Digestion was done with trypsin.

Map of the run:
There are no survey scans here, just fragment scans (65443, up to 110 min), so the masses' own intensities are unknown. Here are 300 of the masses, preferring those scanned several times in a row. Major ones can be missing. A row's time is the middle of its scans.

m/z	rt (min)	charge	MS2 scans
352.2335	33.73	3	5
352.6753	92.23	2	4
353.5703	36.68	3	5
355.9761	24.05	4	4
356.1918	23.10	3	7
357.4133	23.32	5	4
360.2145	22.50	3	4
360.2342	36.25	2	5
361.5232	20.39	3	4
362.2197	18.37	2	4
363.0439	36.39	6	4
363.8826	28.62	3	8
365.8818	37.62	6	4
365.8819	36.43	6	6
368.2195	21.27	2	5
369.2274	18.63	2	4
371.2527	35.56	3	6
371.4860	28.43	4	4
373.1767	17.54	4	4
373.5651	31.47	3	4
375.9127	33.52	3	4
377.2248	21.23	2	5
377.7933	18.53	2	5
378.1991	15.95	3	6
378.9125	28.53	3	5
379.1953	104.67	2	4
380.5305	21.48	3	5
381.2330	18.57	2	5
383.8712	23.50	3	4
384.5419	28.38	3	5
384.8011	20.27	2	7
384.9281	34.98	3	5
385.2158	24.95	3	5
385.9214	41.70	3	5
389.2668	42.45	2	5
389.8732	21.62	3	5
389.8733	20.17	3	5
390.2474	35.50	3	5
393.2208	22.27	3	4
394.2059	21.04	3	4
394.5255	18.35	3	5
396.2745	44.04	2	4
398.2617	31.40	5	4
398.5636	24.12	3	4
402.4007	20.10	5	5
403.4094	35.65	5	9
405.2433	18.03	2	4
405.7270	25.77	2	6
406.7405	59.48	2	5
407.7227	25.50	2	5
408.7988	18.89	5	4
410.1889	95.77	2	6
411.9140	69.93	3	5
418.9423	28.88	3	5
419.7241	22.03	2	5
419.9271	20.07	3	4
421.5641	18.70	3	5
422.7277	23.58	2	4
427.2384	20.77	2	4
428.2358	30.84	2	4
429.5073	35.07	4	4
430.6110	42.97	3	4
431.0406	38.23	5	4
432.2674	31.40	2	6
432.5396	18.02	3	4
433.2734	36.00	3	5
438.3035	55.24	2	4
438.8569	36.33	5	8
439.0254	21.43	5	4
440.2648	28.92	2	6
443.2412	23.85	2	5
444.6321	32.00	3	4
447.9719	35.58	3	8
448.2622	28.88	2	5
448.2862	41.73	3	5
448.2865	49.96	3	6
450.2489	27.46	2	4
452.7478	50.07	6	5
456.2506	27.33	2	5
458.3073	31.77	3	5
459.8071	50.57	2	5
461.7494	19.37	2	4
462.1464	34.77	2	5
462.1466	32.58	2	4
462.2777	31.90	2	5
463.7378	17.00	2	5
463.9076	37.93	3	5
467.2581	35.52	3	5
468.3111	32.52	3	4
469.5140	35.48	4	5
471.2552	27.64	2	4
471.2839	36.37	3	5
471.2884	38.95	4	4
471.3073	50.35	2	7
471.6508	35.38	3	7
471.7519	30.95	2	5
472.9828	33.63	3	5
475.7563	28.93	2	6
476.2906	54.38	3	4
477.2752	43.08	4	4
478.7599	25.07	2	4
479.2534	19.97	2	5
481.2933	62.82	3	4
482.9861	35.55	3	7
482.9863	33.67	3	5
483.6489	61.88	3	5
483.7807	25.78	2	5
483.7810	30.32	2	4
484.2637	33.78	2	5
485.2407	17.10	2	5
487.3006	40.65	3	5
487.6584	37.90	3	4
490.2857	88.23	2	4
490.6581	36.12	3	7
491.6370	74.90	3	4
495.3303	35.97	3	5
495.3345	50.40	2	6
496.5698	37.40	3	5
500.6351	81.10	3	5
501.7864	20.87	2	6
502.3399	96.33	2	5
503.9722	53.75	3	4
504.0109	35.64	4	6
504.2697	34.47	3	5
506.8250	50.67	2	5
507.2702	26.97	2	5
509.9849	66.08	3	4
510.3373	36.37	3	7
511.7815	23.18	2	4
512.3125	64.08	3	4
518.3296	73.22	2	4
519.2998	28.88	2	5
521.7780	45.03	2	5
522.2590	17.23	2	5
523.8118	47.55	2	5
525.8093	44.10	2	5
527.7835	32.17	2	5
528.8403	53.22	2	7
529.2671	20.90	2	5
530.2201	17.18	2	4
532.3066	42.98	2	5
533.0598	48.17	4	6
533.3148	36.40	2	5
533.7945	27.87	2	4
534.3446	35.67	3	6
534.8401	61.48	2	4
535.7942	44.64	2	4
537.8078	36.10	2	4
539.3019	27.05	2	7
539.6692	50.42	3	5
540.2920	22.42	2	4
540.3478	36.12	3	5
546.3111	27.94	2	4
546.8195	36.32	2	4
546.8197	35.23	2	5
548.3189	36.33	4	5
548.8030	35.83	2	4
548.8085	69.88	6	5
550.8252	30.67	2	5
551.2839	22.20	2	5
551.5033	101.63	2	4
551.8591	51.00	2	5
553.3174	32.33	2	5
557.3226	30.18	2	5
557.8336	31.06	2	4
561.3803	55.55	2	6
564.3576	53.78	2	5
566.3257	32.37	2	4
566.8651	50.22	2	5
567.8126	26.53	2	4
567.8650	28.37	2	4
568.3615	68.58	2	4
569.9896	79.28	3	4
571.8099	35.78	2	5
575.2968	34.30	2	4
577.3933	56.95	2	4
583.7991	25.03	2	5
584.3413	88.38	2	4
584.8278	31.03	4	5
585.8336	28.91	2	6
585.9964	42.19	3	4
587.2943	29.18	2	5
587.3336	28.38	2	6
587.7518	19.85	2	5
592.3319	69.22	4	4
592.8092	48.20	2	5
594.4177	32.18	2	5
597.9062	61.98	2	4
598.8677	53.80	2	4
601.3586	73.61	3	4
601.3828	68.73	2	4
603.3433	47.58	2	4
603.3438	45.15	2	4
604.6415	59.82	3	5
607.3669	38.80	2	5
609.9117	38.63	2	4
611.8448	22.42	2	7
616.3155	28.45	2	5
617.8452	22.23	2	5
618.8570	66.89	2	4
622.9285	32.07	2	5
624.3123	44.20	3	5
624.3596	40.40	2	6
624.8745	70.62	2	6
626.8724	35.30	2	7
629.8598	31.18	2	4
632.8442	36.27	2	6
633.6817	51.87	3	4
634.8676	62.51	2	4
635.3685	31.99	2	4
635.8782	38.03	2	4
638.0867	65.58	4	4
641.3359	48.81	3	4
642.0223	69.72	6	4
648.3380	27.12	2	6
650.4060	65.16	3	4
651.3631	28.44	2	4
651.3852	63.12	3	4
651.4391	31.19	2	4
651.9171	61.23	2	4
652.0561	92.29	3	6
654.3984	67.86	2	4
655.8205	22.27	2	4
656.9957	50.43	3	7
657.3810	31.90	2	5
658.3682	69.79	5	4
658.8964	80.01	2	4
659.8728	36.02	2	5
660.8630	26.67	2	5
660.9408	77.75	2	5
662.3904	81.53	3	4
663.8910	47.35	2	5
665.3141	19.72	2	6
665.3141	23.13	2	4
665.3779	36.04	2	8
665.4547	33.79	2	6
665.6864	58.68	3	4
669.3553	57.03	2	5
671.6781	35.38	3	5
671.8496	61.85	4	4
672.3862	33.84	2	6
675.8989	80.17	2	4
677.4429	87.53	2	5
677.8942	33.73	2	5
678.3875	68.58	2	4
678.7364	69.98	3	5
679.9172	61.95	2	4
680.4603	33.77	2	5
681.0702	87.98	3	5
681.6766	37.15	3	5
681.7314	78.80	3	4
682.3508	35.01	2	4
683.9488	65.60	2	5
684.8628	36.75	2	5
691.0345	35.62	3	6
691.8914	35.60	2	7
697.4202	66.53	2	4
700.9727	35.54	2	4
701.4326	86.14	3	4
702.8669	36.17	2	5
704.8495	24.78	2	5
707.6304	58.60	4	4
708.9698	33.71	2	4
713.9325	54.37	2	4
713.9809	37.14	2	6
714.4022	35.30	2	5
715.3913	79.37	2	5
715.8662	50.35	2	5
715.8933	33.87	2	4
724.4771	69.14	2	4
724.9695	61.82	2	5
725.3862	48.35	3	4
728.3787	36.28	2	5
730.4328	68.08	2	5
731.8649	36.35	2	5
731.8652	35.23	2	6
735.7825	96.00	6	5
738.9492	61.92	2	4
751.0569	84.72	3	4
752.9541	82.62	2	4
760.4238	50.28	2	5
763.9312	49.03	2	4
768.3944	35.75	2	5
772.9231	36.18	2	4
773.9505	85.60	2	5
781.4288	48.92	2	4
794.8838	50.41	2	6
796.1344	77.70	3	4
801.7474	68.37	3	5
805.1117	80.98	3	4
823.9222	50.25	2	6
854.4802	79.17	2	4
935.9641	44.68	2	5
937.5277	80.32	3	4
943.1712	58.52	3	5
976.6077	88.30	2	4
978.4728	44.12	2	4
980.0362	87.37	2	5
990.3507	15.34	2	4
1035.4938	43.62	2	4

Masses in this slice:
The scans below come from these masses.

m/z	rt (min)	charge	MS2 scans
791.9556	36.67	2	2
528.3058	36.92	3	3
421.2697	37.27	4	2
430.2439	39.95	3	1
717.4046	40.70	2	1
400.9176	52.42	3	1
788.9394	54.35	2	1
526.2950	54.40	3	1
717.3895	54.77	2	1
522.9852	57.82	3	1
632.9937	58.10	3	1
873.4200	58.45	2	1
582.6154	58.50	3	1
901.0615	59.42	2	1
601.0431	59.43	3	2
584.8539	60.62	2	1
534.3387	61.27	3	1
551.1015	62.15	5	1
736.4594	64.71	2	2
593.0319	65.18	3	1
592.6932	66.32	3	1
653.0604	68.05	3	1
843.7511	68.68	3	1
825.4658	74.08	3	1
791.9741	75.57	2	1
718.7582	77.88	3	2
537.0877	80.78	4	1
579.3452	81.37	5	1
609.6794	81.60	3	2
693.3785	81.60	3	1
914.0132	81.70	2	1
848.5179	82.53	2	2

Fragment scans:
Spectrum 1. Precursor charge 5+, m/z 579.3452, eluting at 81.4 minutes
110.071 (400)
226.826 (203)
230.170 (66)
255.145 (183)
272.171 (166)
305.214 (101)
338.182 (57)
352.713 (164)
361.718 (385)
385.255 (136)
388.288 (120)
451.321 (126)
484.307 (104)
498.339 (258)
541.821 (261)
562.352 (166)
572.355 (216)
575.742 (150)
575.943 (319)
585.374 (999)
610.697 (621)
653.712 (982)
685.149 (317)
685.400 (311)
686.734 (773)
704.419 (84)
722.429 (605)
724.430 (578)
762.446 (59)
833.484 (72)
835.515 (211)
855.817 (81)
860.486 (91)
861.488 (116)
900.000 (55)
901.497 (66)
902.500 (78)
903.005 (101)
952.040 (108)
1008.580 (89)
Peak annotations: 272.171 -> y2; 385.255 -> y3; 498.339 -> y4; 585.374 -> y5; 722.429 -> y6; 361.718 -> y6++; 835.515 -> y7; 484.307 -> b3++; 541.821 -> b4++; 572.355 -> b7+++; 610.697 -> b8+++; 653.712 -> b9+++; 686.734 -> b10+++; 724.430 -> b11+++; 255.145 -> y2-NH3; 704.419 -> y6-H2O; 352.713 -> y6-H2O++; 575.742 -> prec-H2O^5; 575.943 -> prec-NH3^5; 338.182 -> int. LHS; 562.352 -> int. EK[TMTpro]; 110.071 -> imm H; 305.214 -> intact tag
ID: [TMTpro]-TEK[TMTpro]DSLK[TMTpro]DEVLHSLLPR - 99%

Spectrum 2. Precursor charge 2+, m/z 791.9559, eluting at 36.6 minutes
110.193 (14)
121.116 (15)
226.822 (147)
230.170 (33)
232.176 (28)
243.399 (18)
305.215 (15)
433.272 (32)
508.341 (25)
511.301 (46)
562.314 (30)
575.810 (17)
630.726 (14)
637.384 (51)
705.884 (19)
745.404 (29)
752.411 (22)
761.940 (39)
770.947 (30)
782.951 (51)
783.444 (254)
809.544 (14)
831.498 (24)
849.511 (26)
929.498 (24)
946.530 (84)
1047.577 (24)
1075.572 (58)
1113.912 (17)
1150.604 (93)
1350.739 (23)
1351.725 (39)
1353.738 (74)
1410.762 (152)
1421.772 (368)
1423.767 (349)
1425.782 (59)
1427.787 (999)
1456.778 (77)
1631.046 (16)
Peak annotations: 508.341 -> y2; 637.384 -> y3; 752.411 -> y4; 511.301 -> y6++; 433.272 -> b1; 562.314 -> b2; 831.498 -> b4; 946.530 -> b5; 1075.572 -> b6; 929.498 -> b5-NH3; 1047.577 -> a6; 782.951 -> prec-H2O++; 783.444 -> prec-NH3++; 305.215 -> intact tag
ID: [TMTpro]-QELRDEGK[TMTpro] - 99%

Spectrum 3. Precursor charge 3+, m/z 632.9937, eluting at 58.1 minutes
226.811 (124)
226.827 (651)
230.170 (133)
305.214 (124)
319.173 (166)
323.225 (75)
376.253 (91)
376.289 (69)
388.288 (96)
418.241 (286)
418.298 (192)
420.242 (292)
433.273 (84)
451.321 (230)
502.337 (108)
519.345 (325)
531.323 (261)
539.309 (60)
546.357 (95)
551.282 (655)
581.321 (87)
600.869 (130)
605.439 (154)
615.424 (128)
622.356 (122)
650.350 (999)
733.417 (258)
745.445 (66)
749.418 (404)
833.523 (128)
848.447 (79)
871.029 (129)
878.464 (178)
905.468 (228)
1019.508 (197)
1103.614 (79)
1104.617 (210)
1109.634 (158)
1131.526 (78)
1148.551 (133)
Peak annotations: 319.173 -> y3; 418.241 -> y4; 531.323 -> y5; 733.417 -> y7; 848.447 -> y8; 905.468 -> y9; 1019.508 -> y10; 1148.551 -> y11; 420.242 -> b1; 551.282 -> b2; 650.350 -> b3; 749.418 -> b4; 878.464 -> b5; 1131.526 -> y11-NH3; 622.356 -> a3; 305.214 -> intact tag
ID: [TMTpro]-DMVVENGDTTLVSGR - 99%

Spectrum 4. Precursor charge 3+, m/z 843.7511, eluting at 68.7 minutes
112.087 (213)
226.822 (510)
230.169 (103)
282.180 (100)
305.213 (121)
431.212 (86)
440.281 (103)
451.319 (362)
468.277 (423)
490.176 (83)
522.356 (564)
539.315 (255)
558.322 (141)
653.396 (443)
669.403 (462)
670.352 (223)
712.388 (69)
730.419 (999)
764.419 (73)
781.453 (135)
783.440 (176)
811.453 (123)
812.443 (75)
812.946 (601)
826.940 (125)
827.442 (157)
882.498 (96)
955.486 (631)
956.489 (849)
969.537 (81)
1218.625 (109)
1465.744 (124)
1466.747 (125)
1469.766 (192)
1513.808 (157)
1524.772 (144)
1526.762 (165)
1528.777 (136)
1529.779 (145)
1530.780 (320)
Peak annotations: 451.319 -> y1; 522.356 -> y2; 653.396 -> y3; 781.453 -> y4; 882.498 -> y5; 969.537 -> y6; 431.212 -> b4; 712.388 -> b7; 811.453 -> b8; 764.419 -> y4-NH3; 282.180 -> int. PAI; 468.277 -> int. PAIVS; 305.213 -> intact tag
ID: LTDTPAIVSTDADEMSTQMAK[TMTpro] - 90%

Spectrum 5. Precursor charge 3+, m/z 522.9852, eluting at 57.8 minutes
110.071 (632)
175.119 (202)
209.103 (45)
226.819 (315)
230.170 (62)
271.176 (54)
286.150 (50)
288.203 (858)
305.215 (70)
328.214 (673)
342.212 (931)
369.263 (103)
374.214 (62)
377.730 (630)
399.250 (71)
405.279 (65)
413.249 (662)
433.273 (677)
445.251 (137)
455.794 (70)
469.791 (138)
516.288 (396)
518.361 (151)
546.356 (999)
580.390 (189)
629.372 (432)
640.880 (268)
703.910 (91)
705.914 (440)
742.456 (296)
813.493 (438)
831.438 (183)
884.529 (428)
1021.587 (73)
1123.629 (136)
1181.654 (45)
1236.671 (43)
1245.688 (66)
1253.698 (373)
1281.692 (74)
Peak annotations: 175.119 -> y1; 374.214 -> y3; 445.251 -> y4; 516.288 -> y5; 629.372 -> y6; 742.456 -> y7; 813.493 -> y8; 884.529 -> y9; 1021.587 -> y10; 433.273 -> b1; 546.356 -> b2; 342.212 -> b3++; 377.730 -> b4++; 413.249 -> b5++; 469.791 -> b6++; 286.150 -> y2-NH3; 405.279 -> a1; 518.361 -> a2; 209.103 -> int. HA; 110.071 -> imm H; 305.215 -> intact tag
ID: [TMTpro]-QLHAALLAAAQR - 99%

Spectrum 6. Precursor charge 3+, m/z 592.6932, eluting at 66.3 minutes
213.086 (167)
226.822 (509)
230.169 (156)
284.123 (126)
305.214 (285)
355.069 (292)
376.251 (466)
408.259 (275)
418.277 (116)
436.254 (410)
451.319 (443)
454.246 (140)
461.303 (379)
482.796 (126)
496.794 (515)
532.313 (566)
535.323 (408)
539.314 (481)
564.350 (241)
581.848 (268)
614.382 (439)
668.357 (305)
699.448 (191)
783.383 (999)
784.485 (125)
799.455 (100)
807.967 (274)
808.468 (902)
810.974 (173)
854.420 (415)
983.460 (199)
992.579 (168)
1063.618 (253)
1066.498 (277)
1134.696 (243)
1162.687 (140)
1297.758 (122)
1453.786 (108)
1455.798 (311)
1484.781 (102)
Peak annotations: 451.319 -> y1; 614.382 -> y2; 784.485 -> y4; 992.579 -> b6; 496.794 -> b6++; 1063.618 -> b7; 532.313 -> b7++; 1162.687 -> b8; 581.848 -> b8++; 699.448 -> b4-NH3; 1134.696 -> a8; 305.214 -> intact tag
ID: [TMTpro]-RIAAFEAVYK[TMTpro] - 90%

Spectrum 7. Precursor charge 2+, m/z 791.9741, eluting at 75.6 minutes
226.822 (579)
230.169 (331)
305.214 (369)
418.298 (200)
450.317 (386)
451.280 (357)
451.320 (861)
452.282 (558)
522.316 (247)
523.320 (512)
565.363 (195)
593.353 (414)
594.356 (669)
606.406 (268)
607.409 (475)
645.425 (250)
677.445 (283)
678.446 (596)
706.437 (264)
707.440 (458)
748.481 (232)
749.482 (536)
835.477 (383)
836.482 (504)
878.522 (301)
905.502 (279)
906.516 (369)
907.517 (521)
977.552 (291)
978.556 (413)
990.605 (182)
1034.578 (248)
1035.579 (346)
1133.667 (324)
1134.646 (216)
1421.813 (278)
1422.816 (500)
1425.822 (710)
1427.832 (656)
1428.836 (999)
Peak annotations: 451.320 -> y1; 565.363 -> y2; 678.446 -> y3; 749.482 -> y4; 418.298 -> b1; 905.502 -> b5; 305.214 -> intact tag
ID: [TMTpro]-LETWALNK[TMTpro] - 99%

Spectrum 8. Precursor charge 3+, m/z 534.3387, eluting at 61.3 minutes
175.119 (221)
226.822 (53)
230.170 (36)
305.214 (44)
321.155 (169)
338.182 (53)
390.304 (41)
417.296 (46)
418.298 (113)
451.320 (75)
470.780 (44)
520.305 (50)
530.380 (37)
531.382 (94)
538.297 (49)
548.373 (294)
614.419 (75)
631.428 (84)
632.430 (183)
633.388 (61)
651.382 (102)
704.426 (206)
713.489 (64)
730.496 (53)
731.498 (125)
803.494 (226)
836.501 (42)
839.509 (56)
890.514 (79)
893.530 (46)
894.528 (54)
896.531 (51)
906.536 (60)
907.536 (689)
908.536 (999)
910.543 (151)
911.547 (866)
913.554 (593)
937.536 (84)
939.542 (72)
Peak annotations: 451.320 -> y1; 548.373 -> y2; 520.305 -> b2; 633.388 -> b3; 704.426 -> b4; 803.494 -> b5; 470.780 -> b6++; 305.214 -> intact tag
ID: [TMTpro]-NTLAVHLPK[TMTpro] - 90%

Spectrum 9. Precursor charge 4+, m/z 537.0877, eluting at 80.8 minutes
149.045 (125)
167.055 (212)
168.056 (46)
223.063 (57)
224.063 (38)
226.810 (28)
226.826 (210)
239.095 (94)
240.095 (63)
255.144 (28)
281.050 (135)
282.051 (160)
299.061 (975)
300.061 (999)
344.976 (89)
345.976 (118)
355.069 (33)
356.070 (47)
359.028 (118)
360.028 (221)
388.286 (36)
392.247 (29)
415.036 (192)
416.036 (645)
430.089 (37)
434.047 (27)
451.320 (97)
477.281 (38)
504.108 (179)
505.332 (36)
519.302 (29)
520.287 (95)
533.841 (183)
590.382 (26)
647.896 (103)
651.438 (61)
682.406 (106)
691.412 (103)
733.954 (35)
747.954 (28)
Peak annotations: 451.320 -> y1; 651.438 -> y3; 392.247 -> b1; 505.332 -> b2; 533.841 -> b4++; 590.382 -> b5++; 647.896 -> b6++; 691.412 -> b7++; 747.954 -> b8++; 682.406 -> b7-H2O++
ID: [TMTpro]-SIEK[TMTpro]LDSILSK[TMTpro] - 90%

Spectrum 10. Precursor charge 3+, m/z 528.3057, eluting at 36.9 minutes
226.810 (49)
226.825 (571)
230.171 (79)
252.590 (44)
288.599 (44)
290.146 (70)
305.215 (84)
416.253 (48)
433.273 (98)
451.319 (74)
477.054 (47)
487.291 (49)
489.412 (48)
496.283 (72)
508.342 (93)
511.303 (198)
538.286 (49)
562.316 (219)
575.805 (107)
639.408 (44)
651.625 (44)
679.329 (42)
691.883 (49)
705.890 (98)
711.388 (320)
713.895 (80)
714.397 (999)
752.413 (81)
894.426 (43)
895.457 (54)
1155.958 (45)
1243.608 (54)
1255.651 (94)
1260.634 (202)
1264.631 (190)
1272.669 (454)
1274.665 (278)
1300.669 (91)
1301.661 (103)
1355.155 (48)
Same neutral mass as scan 2, at another charge and at about the same time. Shared peaks include scan 2's b1, b2, y2, y4 and y6++.
Peak annotations: 451.319 -> y1; 508.342 -> y2; 752.413 -> y4; 511.303 -> y6++; 433.273 -> b1; 562.316 -> b2; 416.253 -> b4++; 538.286 -> b6++; 305.215 -> intact tag
ID: [TMTpro]-QELRDEGK[TMTpro] - 98%

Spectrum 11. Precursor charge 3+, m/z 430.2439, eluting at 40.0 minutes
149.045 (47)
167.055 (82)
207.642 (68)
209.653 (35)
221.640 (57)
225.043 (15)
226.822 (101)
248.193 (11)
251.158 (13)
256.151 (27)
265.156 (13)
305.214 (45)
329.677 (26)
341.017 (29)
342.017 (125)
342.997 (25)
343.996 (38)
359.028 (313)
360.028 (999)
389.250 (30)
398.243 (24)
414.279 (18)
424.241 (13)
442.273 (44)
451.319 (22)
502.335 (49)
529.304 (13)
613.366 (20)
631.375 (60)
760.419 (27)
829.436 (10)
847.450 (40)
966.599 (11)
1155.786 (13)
Peak annotations: 389.250 -> y3; 502.335 -> y4; 631.375 -> y5; 760.419 -> y6; 847.450 -> y7; 442.273 -> b1; 221.640 -> b1++; 529.304 -> b2; 265.156 -> b2++; 329.677 -> b3++; 613.366 -> y5-H2O; 829.436 -> y7-H2O; 256.151 -> b2-H2O++; 414.279 -> a1; 424.241 -> prec-H2O+++; 305.214 -> intact tag
ID: [TMTpro]-HSEEITLR - 50% / [TMTpro]-HSEELTLR - 50%

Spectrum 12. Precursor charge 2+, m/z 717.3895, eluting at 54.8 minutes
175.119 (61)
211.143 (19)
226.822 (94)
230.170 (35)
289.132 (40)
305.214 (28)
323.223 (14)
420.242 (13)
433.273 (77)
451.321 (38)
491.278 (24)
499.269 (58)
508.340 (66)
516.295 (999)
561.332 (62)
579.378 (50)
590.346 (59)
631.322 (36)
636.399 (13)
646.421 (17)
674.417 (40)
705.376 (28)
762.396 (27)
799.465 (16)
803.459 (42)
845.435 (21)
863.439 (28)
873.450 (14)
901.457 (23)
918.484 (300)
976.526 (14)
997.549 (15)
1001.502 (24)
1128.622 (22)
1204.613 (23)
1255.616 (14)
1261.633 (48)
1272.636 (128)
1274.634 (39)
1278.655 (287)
Peak annotations: 175.119 -> y1; 516.295 -> y4; 631.322 -> y5; 873.450 -> y7; 1001.502 -> y8; 433.273 -> b1; 561.332 -> b2; 674.417 -> b3; 803.459 -> b4; 918.484 -> b5; 1128.622 -> b7; 289.132 -> y2-NH3; 499.269 -> y4-NH3; 901.457 -> b5-NH3; 646.421 -> a3; 211.143 -> int. PI; 305.214 -> intact tag
ID: [TMTpro]-QQIEDPIMR - 99%

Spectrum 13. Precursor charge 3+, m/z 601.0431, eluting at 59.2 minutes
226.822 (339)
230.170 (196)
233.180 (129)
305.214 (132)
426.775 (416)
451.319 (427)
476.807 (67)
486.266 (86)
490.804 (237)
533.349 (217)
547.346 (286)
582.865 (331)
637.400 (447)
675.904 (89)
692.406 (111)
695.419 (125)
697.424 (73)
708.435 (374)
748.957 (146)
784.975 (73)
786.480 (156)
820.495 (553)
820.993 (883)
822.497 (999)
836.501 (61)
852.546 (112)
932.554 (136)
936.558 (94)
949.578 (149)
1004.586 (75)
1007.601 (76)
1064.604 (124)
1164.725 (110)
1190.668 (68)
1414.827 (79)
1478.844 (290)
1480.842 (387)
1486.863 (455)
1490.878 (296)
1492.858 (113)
Peak annotations: 451.319 -> y1; 637.400 -> y2; 708.435 -> y3; 949.578 -> y5; 1064.604 -> y6; 852.546 -> b2; 426.775 -> b2++; 490.804 -> b3++; 547.346 -> b4++; 1164.725 -> b5; 582.865 -> b5++; 675.904 -> b6++; 932.554 -> y5-NH3; 305.214 -> intact tag
ID: [TMTpro]-K[TMTpro]DQLAWK[TMTpro] - 99%

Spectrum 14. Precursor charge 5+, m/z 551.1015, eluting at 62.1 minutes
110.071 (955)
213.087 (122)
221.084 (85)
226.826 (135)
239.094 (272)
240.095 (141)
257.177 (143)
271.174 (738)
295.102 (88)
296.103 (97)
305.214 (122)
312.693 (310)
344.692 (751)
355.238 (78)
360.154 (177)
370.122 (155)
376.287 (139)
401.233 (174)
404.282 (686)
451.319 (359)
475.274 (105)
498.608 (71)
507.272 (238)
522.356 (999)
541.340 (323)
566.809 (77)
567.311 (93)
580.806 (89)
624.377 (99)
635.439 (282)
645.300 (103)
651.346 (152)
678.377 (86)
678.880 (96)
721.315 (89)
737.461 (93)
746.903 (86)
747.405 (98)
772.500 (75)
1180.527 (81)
Peak annotations: 451.319 -> y1; 522.356 -> y2; 635.439 -> y3; 772.500 -> y4; 678.377 -> y9++; 746.903 -> y10++; 404.282 -> b1; 541.340 -> b2; 271.174 -> b2++; 344.692 -> b3++; 401.233 -> b4++; 507.272 -> b6++; 580.806 -> b7++; 624.377 -> b3-CH4SO; 737.461 -> b4-CH4SO; 376.287 -> a1; 213.087 -> int. PD; 360.154 -> int. PDF; 110.071 -> imm H; 305.214 -> intact tag; 678.880 -> y9++ 13C; 747.405 -> y10++ 13C
ID: [TMTpro]-VHM[Oxidation]LPDFVHFNHNAHIAK[TMTpro] - 99%

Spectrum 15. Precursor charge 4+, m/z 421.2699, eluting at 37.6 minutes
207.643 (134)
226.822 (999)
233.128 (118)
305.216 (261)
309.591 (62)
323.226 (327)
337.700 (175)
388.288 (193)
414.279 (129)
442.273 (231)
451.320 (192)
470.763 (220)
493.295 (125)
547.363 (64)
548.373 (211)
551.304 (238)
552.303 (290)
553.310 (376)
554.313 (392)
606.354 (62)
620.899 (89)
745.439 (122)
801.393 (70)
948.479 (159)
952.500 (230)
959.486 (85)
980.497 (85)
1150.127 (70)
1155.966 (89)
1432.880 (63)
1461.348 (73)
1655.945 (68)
Peak annotations: none made
ID: no confident match

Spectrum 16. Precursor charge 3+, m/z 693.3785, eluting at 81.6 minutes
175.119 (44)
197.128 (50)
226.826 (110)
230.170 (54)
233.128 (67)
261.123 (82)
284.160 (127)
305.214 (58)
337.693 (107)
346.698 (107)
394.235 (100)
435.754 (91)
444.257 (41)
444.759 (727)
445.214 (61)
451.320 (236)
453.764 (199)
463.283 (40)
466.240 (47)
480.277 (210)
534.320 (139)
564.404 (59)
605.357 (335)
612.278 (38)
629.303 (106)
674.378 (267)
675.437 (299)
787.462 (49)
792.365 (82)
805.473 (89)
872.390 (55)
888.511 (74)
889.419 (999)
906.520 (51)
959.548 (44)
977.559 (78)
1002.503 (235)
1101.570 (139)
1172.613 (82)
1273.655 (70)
Peak annotations: 175.119 -> y1; 466.240 -> y4; 629.303 -> y5; 792.365 -> y6; 889.419 -> y7; 445.214 -> y7++; 1002.503 -> y8; 1101.570 -> y9; 1172.613 -> y10; 1273.655 -> y11; 463.283 -> b2; 534.320 -> b3; 605.357 -> b4; 805.473 -> b6; 906.520 -> b7; 977.559 -> b8; 612.278 -> y5-NH3; 872.390 -> y7-NH3; 674.378 -> b5-H2O; 787.462 -> b6-H2O; 888.511 -> b7-H2O; 959.548 -> b8-H2O; 233.128 -> int. PY-CO; 261.123 -> int. PY; 305.214 -> intact tag
ID: [TMTpro]-ASAASITAVIPYYGYAR - 99%

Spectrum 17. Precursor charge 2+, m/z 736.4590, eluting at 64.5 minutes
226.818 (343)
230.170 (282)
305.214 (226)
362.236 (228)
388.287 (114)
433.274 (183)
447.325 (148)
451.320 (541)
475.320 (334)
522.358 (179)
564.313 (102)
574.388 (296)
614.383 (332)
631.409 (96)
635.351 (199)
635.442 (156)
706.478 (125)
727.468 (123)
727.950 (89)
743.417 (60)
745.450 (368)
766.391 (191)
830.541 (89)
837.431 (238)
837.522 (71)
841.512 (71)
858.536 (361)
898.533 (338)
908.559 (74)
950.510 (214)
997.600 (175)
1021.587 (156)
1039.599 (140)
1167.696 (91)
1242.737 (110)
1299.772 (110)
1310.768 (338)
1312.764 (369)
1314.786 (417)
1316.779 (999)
Peak annotations: 451.320 -> y1; 614.383 -> y2; 727.468 -> y3; 841.512 -> y4; 898.533 -> y5; 997.600 -> y6; 362.236 -> b1; 475.320 -> b2; 574.388 -> b3; 631.409 -> b4; 745.450 -> b5; 858.536 -> b6; 447.325 -> a2; 830.541 -> a6; 727.950 -> prec-NH3++; 305.214 -> intact tag
ID: [TMTpro]-GIVGNIYK[TMTpro] - 99%
Probable second peptide in the scan: [TMTpro]-QMAMALAK[TMTpro] [z=2] - 522.358 -> y2; 564.313 -> b2; 635.351 -> b3; 635.442 -> y3; 706.478 -> y4; 766.391 -> b4; 837.431 -> b5; 837.522 -> y5; 908.559 -> y6; 950.510 -> b6; 1039.599 -> y7

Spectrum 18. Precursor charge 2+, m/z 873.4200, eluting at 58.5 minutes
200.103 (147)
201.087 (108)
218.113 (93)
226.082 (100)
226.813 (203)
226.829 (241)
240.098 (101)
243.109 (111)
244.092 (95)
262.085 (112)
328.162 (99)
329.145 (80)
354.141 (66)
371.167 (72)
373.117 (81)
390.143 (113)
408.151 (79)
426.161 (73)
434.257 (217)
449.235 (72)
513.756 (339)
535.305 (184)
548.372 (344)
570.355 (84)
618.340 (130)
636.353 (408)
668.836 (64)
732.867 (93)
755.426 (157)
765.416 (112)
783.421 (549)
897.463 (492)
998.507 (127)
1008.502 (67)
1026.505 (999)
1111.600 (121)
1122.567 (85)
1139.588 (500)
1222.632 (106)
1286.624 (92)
Peak annotations: 218.113 -> y2; 434.257 -> b1; 535.305 -> b2; 636.353 -> b3; 783.421 -> b4; 897.463 -> b5; 1026.505 -> b6; 1139.588 -> b7; 1286.624 -> b8; 200.103 -> y2-H2O; 201.087 -> y2-NH3; 328.162 -> y3-H2O; 329.145 -> y3-NH3; 618.340 -> b3-H2O; 765.416 -> b4-H2O; 1008.502 -> b6-H2O; 1122.567 -> b7-NH3; 1222.632 -> b8-CH4SO; 755.426 -> a4; 998.507 -> a6; 1111.600 -> a7; 226.082 -> int. NE-H2O; 243.109 -> int. NQ; 244.092 -> int. NE; 262.085 -> int. M[Oxidation]N; 371.167 -> int. NQQ; 390.143 -> int. M[Oxidation]NQ
ID: [TMTpro]-ETTFNELM[Oxidation]NQQA - 99%

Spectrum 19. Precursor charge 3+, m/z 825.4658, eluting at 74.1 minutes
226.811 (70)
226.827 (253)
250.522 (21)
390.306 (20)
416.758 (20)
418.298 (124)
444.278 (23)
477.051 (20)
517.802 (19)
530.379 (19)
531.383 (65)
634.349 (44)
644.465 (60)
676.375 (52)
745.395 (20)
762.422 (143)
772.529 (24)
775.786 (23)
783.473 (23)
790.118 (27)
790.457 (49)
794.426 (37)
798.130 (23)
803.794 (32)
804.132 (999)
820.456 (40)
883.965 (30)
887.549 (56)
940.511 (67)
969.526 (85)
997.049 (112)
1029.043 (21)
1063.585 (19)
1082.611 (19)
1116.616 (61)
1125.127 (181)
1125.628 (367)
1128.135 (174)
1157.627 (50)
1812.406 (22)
Peak annotations: 676.375 -> y5; 794.426 -> y13++; 1029.043 -> y17++; 418.298 -> b1; 531.383 -> b2; 644.465 -> b3; 772.529 -> b4; 887.549 -> b5; 969.526 -> y8-NH3; 1082.611 -> y9-NH3; 762.422 -> y13-CH4SO++; 997.049 -> y17-CH4SO++; 1116.616 -> b7-NH3; 390.306 -> a1; 804.132 -> prec-CH4SO+++
ID: [TMTpro]-ILLQDM[Oxidation]VQNIGPRPQYLR - 90%

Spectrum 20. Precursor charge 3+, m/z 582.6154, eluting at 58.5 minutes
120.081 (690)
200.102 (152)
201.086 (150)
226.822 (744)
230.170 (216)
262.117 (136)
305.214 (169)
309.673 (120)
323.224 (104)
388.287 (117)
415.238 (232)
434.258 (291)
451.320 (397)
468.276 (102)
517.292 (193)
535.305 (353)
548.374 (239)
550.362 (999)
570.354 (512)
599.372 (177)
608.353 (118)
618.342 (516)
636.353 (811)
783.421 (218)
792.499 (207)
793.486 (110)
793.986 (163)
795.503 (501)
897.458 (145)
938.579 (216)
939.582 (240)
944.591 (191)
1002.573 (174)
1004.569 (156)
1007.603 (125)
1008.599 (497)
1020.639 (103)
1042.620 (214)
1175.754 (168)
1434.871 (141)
Same neutral mass as scan 18, at another charge and at about the same time. The peaks in common include scan 18's b1, b2, b3, b4 and b5.
Peak annotations: 434.258 -> b1; 535.305 -> b2; 636.353 -> b3; 783.421 -> b4; 897.458 -> b5; 200.102 -> y2-H2O; 201.086 -> y2-NH3; 517.292 -> b2-H2O; 618.342 -> b3-H2O; 608.353 -> a3; 120.081 -> imm F; 305.214 -> intact tag
ID: [TMTpro]-ETTFNELM[Oxidation]NQQA - 90%

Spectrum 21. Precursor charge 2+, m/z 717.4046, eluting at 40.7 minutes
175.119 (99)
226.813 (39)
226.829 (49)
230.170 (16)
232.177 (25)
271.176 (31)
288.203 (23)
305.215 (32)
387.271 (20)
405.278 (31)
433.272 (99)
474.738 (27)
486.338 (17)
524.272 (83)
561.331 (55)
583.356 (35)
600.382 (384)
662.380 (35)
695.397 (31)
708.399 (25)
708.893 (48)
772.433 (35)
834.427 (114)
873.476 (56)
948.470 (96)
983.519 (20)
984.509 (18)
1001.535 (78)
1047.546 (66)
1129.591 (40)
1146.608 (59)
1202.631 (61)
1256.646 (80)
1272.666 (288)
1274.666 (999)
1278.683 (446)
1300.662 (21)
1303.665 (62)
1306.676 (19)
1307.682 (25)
Peak annotations: 175.119 -> y1; 288.203 -> y2; 387.271 -> y3; 486.338 -> y4; 600.382 -> y5; 772.433 -> y7; 873.476 -> y8; 1001.535 -> y9; 433.272 -> b1; 561.331 -> b2; 662.380 -> b3; 834.427 -> b5; 948.470 -> b6; 1047.546 -> b7; 1146.608 -> b8; 271.176 -> y2-NH3; 583.356 -> y5-NH3; 983.519 -> y9-H2O; 984.509 -> y9-NH3; 405.278 -> a1; 708.399 -> prec-H2O++; 708.893 -> prec-NH3++; 305.215 -> intact tag
ID: [TMTpro]-QQTGDNVVIR - 99%

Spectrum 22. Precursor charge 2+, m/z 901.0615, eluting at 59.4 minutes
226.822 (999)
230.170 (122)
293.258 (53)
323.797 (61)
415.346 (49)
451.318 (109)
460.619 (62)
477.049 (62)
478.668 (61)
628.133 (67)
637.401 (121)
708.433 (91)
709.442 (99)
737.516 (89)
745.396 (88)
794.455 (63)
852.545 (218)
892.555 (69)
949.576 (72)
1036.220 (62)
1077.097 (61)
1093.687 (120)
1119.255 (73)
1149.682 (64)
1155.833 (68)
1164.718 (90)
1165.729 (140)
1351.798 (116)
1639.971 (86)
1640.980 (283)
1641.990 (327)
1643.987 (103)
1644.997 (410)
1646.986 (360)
The same neutral mass as scan 13, at another charge and at about the same time. The peaks in common include scan 13's b2, b5, y1, y2, y3 and y5.
Peak annotations: 451.318 -> y1; 637.401 -> y2; 708.433 -> y3; 949.576 -> y5; 737.516 -> b1; 852.545 -> b2; 1093.687 -> b4; 1164.718 -> b5; 892.555 -> prec-NH3++
ID: [TMTpro]-K[TMTpro]DQLAWK[TMTpro] - 98%

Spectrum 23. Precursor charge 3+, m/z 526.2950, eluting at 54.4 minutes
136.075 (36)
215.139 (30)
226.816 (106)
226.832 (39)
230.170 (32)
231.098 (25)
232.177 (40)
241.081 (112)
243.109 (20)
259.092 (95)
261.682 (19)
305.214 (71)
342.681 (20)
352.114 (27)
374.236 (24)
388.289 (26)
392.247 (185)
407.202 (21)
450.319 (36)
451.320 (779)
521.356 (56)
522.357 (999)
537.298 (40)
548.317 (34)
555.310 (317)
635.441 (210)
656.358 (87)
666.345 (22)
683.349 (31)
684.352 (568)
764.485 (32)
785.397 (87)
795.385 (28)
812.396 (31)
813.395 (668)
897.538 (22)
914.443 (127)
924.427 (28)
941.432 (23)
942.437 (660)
Peak annotations: 451.320 -> y1; 522.357 -> y2; 261.682 -> y2++; 635.441 -> y3; 764.485 -> y4; 392.247 -> b1; 555.310 -> b2; 684.352 -> b3; 813.395 -> b4; 942.437 -> b5; 374.236 -> y4-NH3++; 537.298 -> b2-H2O; 666.345 -> b3-H2O; 795.385 -> b4-H2O; 924.427 -> b5-H2O; 656.358 -> a3; 785.397 -> a4; 914.443 -> a5; 231.098 -> int. EE-CO; 241.081 -> int. EE-H2O; 259.092 -> int. EE; 136.075 -> imm Y; 305.214 -> intact tag
ID: [TMTpro]-SYEEELAK[TMTpro] - 99%

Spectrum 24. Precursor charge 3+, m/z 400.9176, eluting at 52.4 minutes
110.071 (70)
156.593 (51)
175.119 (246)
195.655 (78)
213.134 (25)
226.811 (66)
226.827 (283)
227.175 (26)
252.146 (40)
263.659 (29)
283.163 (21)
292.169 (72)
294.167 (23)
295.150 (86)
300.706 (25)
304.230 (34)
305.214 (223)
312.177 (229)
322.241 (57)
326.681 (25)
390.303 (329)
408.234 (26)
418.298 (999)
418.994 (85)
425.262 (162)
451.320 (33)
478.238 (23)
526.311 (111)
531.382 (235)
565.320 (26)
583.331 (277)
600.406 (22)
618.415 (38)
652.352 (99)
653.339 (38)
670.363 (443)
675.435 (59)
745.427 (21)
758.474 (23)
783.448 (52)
Peak annotations: 175.119 -> y1; 312.177 -> y2; 156.593 -> y2++; 425.262 -> y3; 213.134 -> y3++; 526.311 -> y4; 263.659 -> y4++; 583.331 -> y5; 292.169 -> y5++; 670.363 -> y6; 783.448 -> y7; 418.298 -> b1; 531.382 -> b2; 618.415 -> b3; 675.435 -> b4; 294.167 -> y2-H2O; 295.150 -> y2-NH3; 408.234 -> y3-NH3; 565.320 -> y5-H2O; 283.163 -> y5-H2O++; 652.352 -> y6-H2O; 653.339 -> y6-NH3; 326.681 -> y6-H2O++; 600.406 -> b3-H2O; 758.474 -> b5-H2O; 390.303 -> a1; 110.071 -> imm H; 305.214 -> intact tag
ID: [TMTpro]-ILSGTLHR - 99%

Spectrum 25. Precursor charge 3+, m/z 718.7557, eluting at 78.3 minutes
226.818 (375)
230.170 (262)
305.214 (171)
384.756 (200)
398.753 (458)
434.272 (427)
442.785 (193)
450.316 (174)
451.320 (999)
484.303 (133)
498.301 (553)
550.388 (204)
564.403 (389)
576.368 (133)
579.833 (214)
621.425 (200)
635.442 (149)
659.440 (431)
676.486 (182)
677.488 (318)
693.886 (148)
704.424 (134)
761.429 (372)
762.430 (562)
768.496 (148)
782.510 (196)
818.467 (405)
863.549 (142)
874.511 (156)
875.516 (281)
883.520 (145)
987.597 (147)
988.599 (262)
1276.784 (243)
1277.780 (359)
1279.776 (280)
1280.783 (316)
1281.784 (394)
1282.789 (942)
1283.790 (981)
Peak annotations: 451.320 -> y1; 550.388 -> y2; 621.425 -> y3; 768.496 -> y4; 883.520 -> y5; 659.440 -> b4; 398.753 -> b5++; 434.272 -> b6++; 498.301 -> b7++; 579.833 -> b8++; 693.886 -> b10++; 305.214 -> intact tag
ID: [TMTpro]-IALGHAQYIDFAVK[TMTpro] - 99%

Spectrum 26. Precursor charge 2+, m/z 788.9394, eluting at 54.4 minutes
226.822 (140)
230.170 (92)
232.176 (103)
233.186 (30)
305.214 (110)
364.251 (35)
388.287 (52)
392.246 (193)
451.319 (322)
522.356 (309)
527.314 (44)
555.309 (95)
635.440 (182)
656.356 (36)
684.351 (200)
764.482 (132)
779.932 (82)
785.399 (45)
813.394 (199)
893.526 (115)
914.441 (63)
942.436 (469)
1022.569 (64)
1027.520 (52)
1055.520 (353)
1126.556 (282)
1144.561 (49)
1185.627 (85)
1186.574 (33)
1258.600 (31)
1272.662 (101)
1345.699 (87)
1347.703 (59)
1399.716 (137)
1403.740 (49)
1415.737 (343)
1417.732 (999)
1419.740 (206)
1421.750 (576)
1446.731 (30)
The same neutral mass as scan 23, in a different charge state and at about the same time. The peaks in common include that scan's b2, b3, b4, b5, y1, y2, y3 and y4.
Peak annotations: 451.319 -> y1; 522.356 -> y2; 635.440 -> y3; 764.482 -> y4; 893.526 -> y5; 1022.569 -> y6; 1185.627 -> y7; 392.246 -> b1; 555.309 -> b2; 684.351 -> b3; 813.394 -> b4; 942.436 -> b5; 1055.520 -> b6; 1126.556 -> b7; 364.251 -> a1; 527.314 -> a2; 656.356 -> a3; 785.399 -> a4; 914.441 -> a5; 1027.520 -> a6; 779.932 -> prec-H2O++; 305.214 -> intact tag
ID: [TMTpro]-SYEEELAK[TMTpro] - 99%

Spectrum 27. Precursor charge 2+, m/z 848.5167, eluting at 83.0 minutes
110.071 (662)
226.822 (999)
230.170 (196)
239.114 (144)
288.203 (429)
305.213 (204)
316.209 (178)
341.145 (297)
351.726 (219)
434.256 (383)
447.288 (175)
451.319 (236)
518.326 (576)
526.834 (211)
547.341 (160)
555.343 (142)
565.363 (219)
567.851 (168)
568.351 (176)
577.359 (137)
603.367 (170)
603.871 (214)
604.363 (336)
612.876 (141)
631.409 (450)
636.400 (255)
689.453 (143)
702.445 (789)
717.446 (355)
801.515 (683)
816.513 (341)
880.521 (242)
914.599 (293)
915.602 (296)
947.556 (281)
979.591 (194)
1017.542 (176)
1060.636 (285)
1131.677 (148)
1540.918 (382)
Peak annotations: 451.319 -> y1; 565.363 -> y2; 636.400 -> y3; 880.521 -> y5; 979.591 -> y6; 434.256 -> b1; 547.341 -> b2; 604.363 -> b3; 717.446 -> b4; 816.513 -> b5; 947.556 -> b6; 1060.636 -> b7; 1131.677 -> b8; 689.453 -> a4; 305.213 -> intact tag
ID: [TMTpro]-ELGIVMLANK[TMTpro] - 99%

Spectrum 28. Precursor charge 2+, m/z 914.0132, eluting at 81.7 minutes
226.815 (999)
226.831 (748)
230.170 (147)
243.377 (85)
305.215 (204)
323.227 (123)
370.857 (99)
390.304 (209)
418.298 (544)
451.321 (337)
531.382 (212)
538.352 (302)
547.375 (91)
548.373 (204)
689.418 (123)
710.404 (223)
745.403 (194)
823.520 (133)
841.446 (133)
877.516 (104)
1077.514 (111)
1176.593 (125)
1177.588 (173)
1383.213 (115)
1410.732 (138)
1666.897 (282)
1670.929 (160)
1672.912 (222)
Peak annotations: 451.321 -> y1; 538.352 -> y2; 823.520 -> y5; 418.298 -> b1; 710.404 -> b3; 841.446 -> b4; 1176.593 -> b7; 390.304 -> a1; 305.215 -> intact tag; 1177.588 -> b7 13C
ID: [TMTpro]-IYEMYTAISK[TMTpro] - 99%

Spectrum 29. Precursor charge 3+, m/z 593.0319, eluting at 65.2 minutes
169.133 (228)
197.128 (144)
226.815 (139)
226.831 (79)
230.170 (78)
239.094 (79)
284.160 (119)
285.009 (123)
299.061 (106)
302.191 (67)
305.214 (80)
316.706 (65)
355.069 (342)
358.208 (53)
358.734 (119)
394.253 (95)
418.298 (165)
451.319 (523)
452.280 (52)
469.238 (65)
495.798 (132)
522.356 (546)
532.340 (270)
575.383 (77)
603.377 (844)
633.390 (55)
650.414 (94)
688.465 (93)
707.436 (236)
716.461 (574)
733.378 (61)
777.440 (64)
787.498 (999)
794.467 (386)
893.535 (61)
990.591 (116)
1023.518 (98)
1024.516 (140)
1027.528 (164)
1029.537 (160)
Peak annotations: 451.319 -> y1; 522.356 -> y2; 650.414 -> y3; 707.436 -> y4; 794.467 -> y5; 893.535 -> y6; 990.591 -> y7; 495.798 -> y7++; 418.298 -> b1; 532.340 -> b2; 603.377 -> b3; 716.461 -> b4; 787.498 -> b5; 633.390 -> y3-NH3; 777.440 -> y5-NH3; 575.383 -> a3; 688.465 -> a4; 169.133 -> int. PV-CO; 197.128 -> int. PV; 284.160 -> int. PVS; 469.238 -> int. PVSGQ; 305.214 -> intact tag
ID: [TMTpro]-INALAPVSGQAK[TMTpro] - 99%

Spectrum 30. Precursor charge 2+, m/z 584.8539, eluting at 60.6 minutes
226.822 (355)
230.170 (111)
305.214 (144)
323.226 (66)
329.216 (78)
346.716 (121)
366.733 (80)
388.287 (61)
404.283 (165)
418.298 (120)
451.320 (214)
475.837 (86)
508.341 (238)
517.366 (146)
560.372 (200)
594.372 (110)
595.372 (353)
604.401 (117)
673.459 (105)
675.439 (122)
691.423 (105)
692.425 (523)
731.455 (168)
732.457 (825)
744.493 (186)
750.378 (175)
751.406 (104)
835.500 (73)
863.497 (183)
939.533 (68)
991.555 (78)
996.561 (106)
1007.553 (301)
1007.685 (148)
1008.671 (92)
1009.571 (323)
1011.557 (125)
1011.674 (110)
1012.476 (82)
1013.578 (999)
Peak annotations: 751.406 -> y7; 418.298 -> b1; 560.372 -> b3; 673.459 -> b4; 744.493 -> b5; 305.214 -> intact tag
ID: [TMTpro]-LAAIAYSR - 90%
Probable second peptide in the scan: [TMTpro]-VLSAGMQAPSGK[TMTpro] [z=3] - 451.320 -> y1; 508.341 -> y2; 517.366 -> b2; 595.372 -> y3; 604.401 -> b3; 675.439 -> b4; 692.425 -> y4; 732.457 -> b5; 863.497 -> b6; 991.555 -> b7

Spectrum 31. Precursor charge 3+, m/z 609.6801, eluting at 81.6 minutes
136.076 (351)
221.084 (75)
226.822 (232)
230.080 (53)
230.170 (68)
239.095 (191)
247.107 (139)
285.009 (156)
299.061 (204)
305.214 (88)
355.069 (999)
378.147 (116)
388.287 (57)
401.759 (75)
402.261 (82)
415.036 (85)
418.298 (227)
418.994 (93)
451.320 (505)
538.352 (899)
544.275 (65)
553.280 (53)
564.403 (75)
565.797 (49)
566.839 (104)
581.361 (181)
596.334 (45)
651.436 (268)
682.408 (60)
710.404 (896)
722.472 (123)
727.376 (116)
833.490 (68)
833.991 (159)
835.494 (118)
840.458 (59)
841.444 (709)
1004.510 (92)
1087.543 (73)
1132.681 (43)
The same neutral mass as scan 28, at another charge and at about the same time. Recurring here: that scan's b1, b3, b4, y1 and y2.
Peak annotations: 451.320 -> y1; 538.352 -> y2; 651.436 -> y3; 722.472 -> y4; 418.298 -> b1; 581.361 -> b2; 710.404 -> b3; 841.444 -> b4; 1004.510 -> b5; 1087.543 -> b6-H2O; 682.408 -> a3; 136.076 -> imm Y; 305.214 -> intact tag
ID: [TMTpro]-IYEMYTAISK[TMTpro] - 99%

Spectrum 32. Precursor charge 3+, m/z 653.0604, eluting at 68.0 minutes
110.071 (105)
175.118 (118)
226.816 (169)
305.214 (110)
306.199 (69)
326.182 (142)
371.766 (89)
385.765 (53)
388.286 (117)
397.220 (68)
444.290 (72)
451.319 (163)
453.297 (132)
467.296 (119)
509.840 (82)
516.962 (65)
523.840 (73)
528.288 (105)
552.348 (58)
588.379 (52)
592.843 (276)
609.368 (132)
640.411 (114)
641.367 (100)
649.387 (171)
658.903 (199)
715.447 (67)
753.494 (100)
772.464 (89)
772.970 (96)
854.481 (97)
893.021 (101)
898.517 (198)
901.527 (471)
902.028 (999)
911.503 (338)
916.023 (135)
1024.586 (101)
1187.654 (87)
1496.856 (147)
Peak annotations: 175.118 -> y1; 528.288 -> y5; 641.367 -> y6; 854.481 -> y9; 911.503 -> y10; 1024.586 -> y11; 1187.654 -> y12; 1496.856 -> y15; 385.765 -> b4++; 467.296 -> b5++; 523.840 -> b6++; 552.348 -> b7++; 609.368 -> b9++; 658.903 -> b10++; 715.447 -> b11++; 772.464 -> b12++; 326.182 -> y3-NH3; 397.220 -> y4-NH3; 640.411 -> b3-NH3; 753.494 -> b4-NH3; 305.214 -> intact tag; 772.970 -> b12++ 13C
ID: [TMTpro]-RPVLYLGGGVINAPAR - 99%

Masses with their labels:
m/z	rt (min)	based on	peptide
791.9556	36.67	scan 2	[TMTpro]-QELRDEGK[TMTpro]
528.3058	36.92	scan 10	[TMTpro]-QELRDEGK[TMTpro]
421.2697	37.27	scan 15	unknown
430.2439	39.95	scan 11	[TMTpro]-HSEEITLR (I or L uncertain)
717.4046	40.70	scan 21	[TMTpro]-QQTGDNVVIR
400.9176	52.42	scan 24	[TMTpro]-ILSGTLHR
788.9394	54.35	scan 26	[TMTpro]-SYEEELAK[TMTpro]
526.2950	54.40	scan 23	[TMTpro]-SYEEELAK[TMTpro]
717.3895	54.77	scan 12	[TMTpro]-QQIEDPIMR
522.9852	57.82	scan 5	[TMTpro]-QLHAALLAAAQR
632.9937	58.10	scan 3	[TMTpro]-DMVVENGDTTLVSGR
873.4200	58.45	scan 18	[TMTpro]-ETTFNELM[Oxidation]NQQA
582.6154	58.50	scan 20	[TMTpro]-ETTFNELM[Oxidation]NQQA
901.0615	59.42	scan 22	[TMTpro]-K[TMTpro]DQLAWK[TMTpro]
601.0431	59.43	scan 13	[TMTpro]-K[TMTpro]DQLAWK[TMTpro]
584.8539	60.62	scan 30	[TMTpro]-LAAIAYSR
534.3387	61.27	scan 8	[TMTpro]-NTLAVHLPK[TMTpro]
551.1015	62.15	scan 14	[TMTpro]-VHM[Oxidation]LPDFVHFNHNAHIAK[TMTpro]
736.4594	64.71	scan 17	[TMTpro]-GIVGNIYK[TMTpro]
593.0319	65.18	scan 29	[TMTpro]-INALAPVSGQAK[TMTpro]
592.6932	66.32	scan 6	[TMTpro]-RIAAFEAVYK[TMTpro]
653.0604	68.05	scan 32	[TMTpro]-RPVLYLGGGVINAPAR
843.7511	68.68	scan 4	LTDTPAIVSTDADEMSTQMAK[TMTpro]
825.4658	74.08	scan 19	[TMTpro]-ILLQDM[Oxidation]VQNIGPRPQYLR
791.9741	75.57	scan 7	[TMTpro]-LETWALNK[TMTpro]
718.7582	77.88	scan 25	[TMTpro]-IALGHAQYIDFAVK[TMTpro]
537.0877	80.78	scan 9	[TMTpro]-SIEK[TMTpro]LDSILSK[TMTpro]
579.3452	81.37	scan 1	[TMTpro]-TEK[TMTpro]DSLK[TMTpro]DEVLHSLLPR
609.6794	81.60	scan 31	[TMTpro]-IYEMYTAISK[TMTpro]
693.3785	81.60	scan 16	[TMTpro]-ASAASITAVIPYYGYAR
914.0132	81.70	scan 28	[TMTpro]-IYEMYTAISK[TMTpro]
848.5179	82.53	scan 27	[TMTpro]-ELGIVMLANK[TMTpro]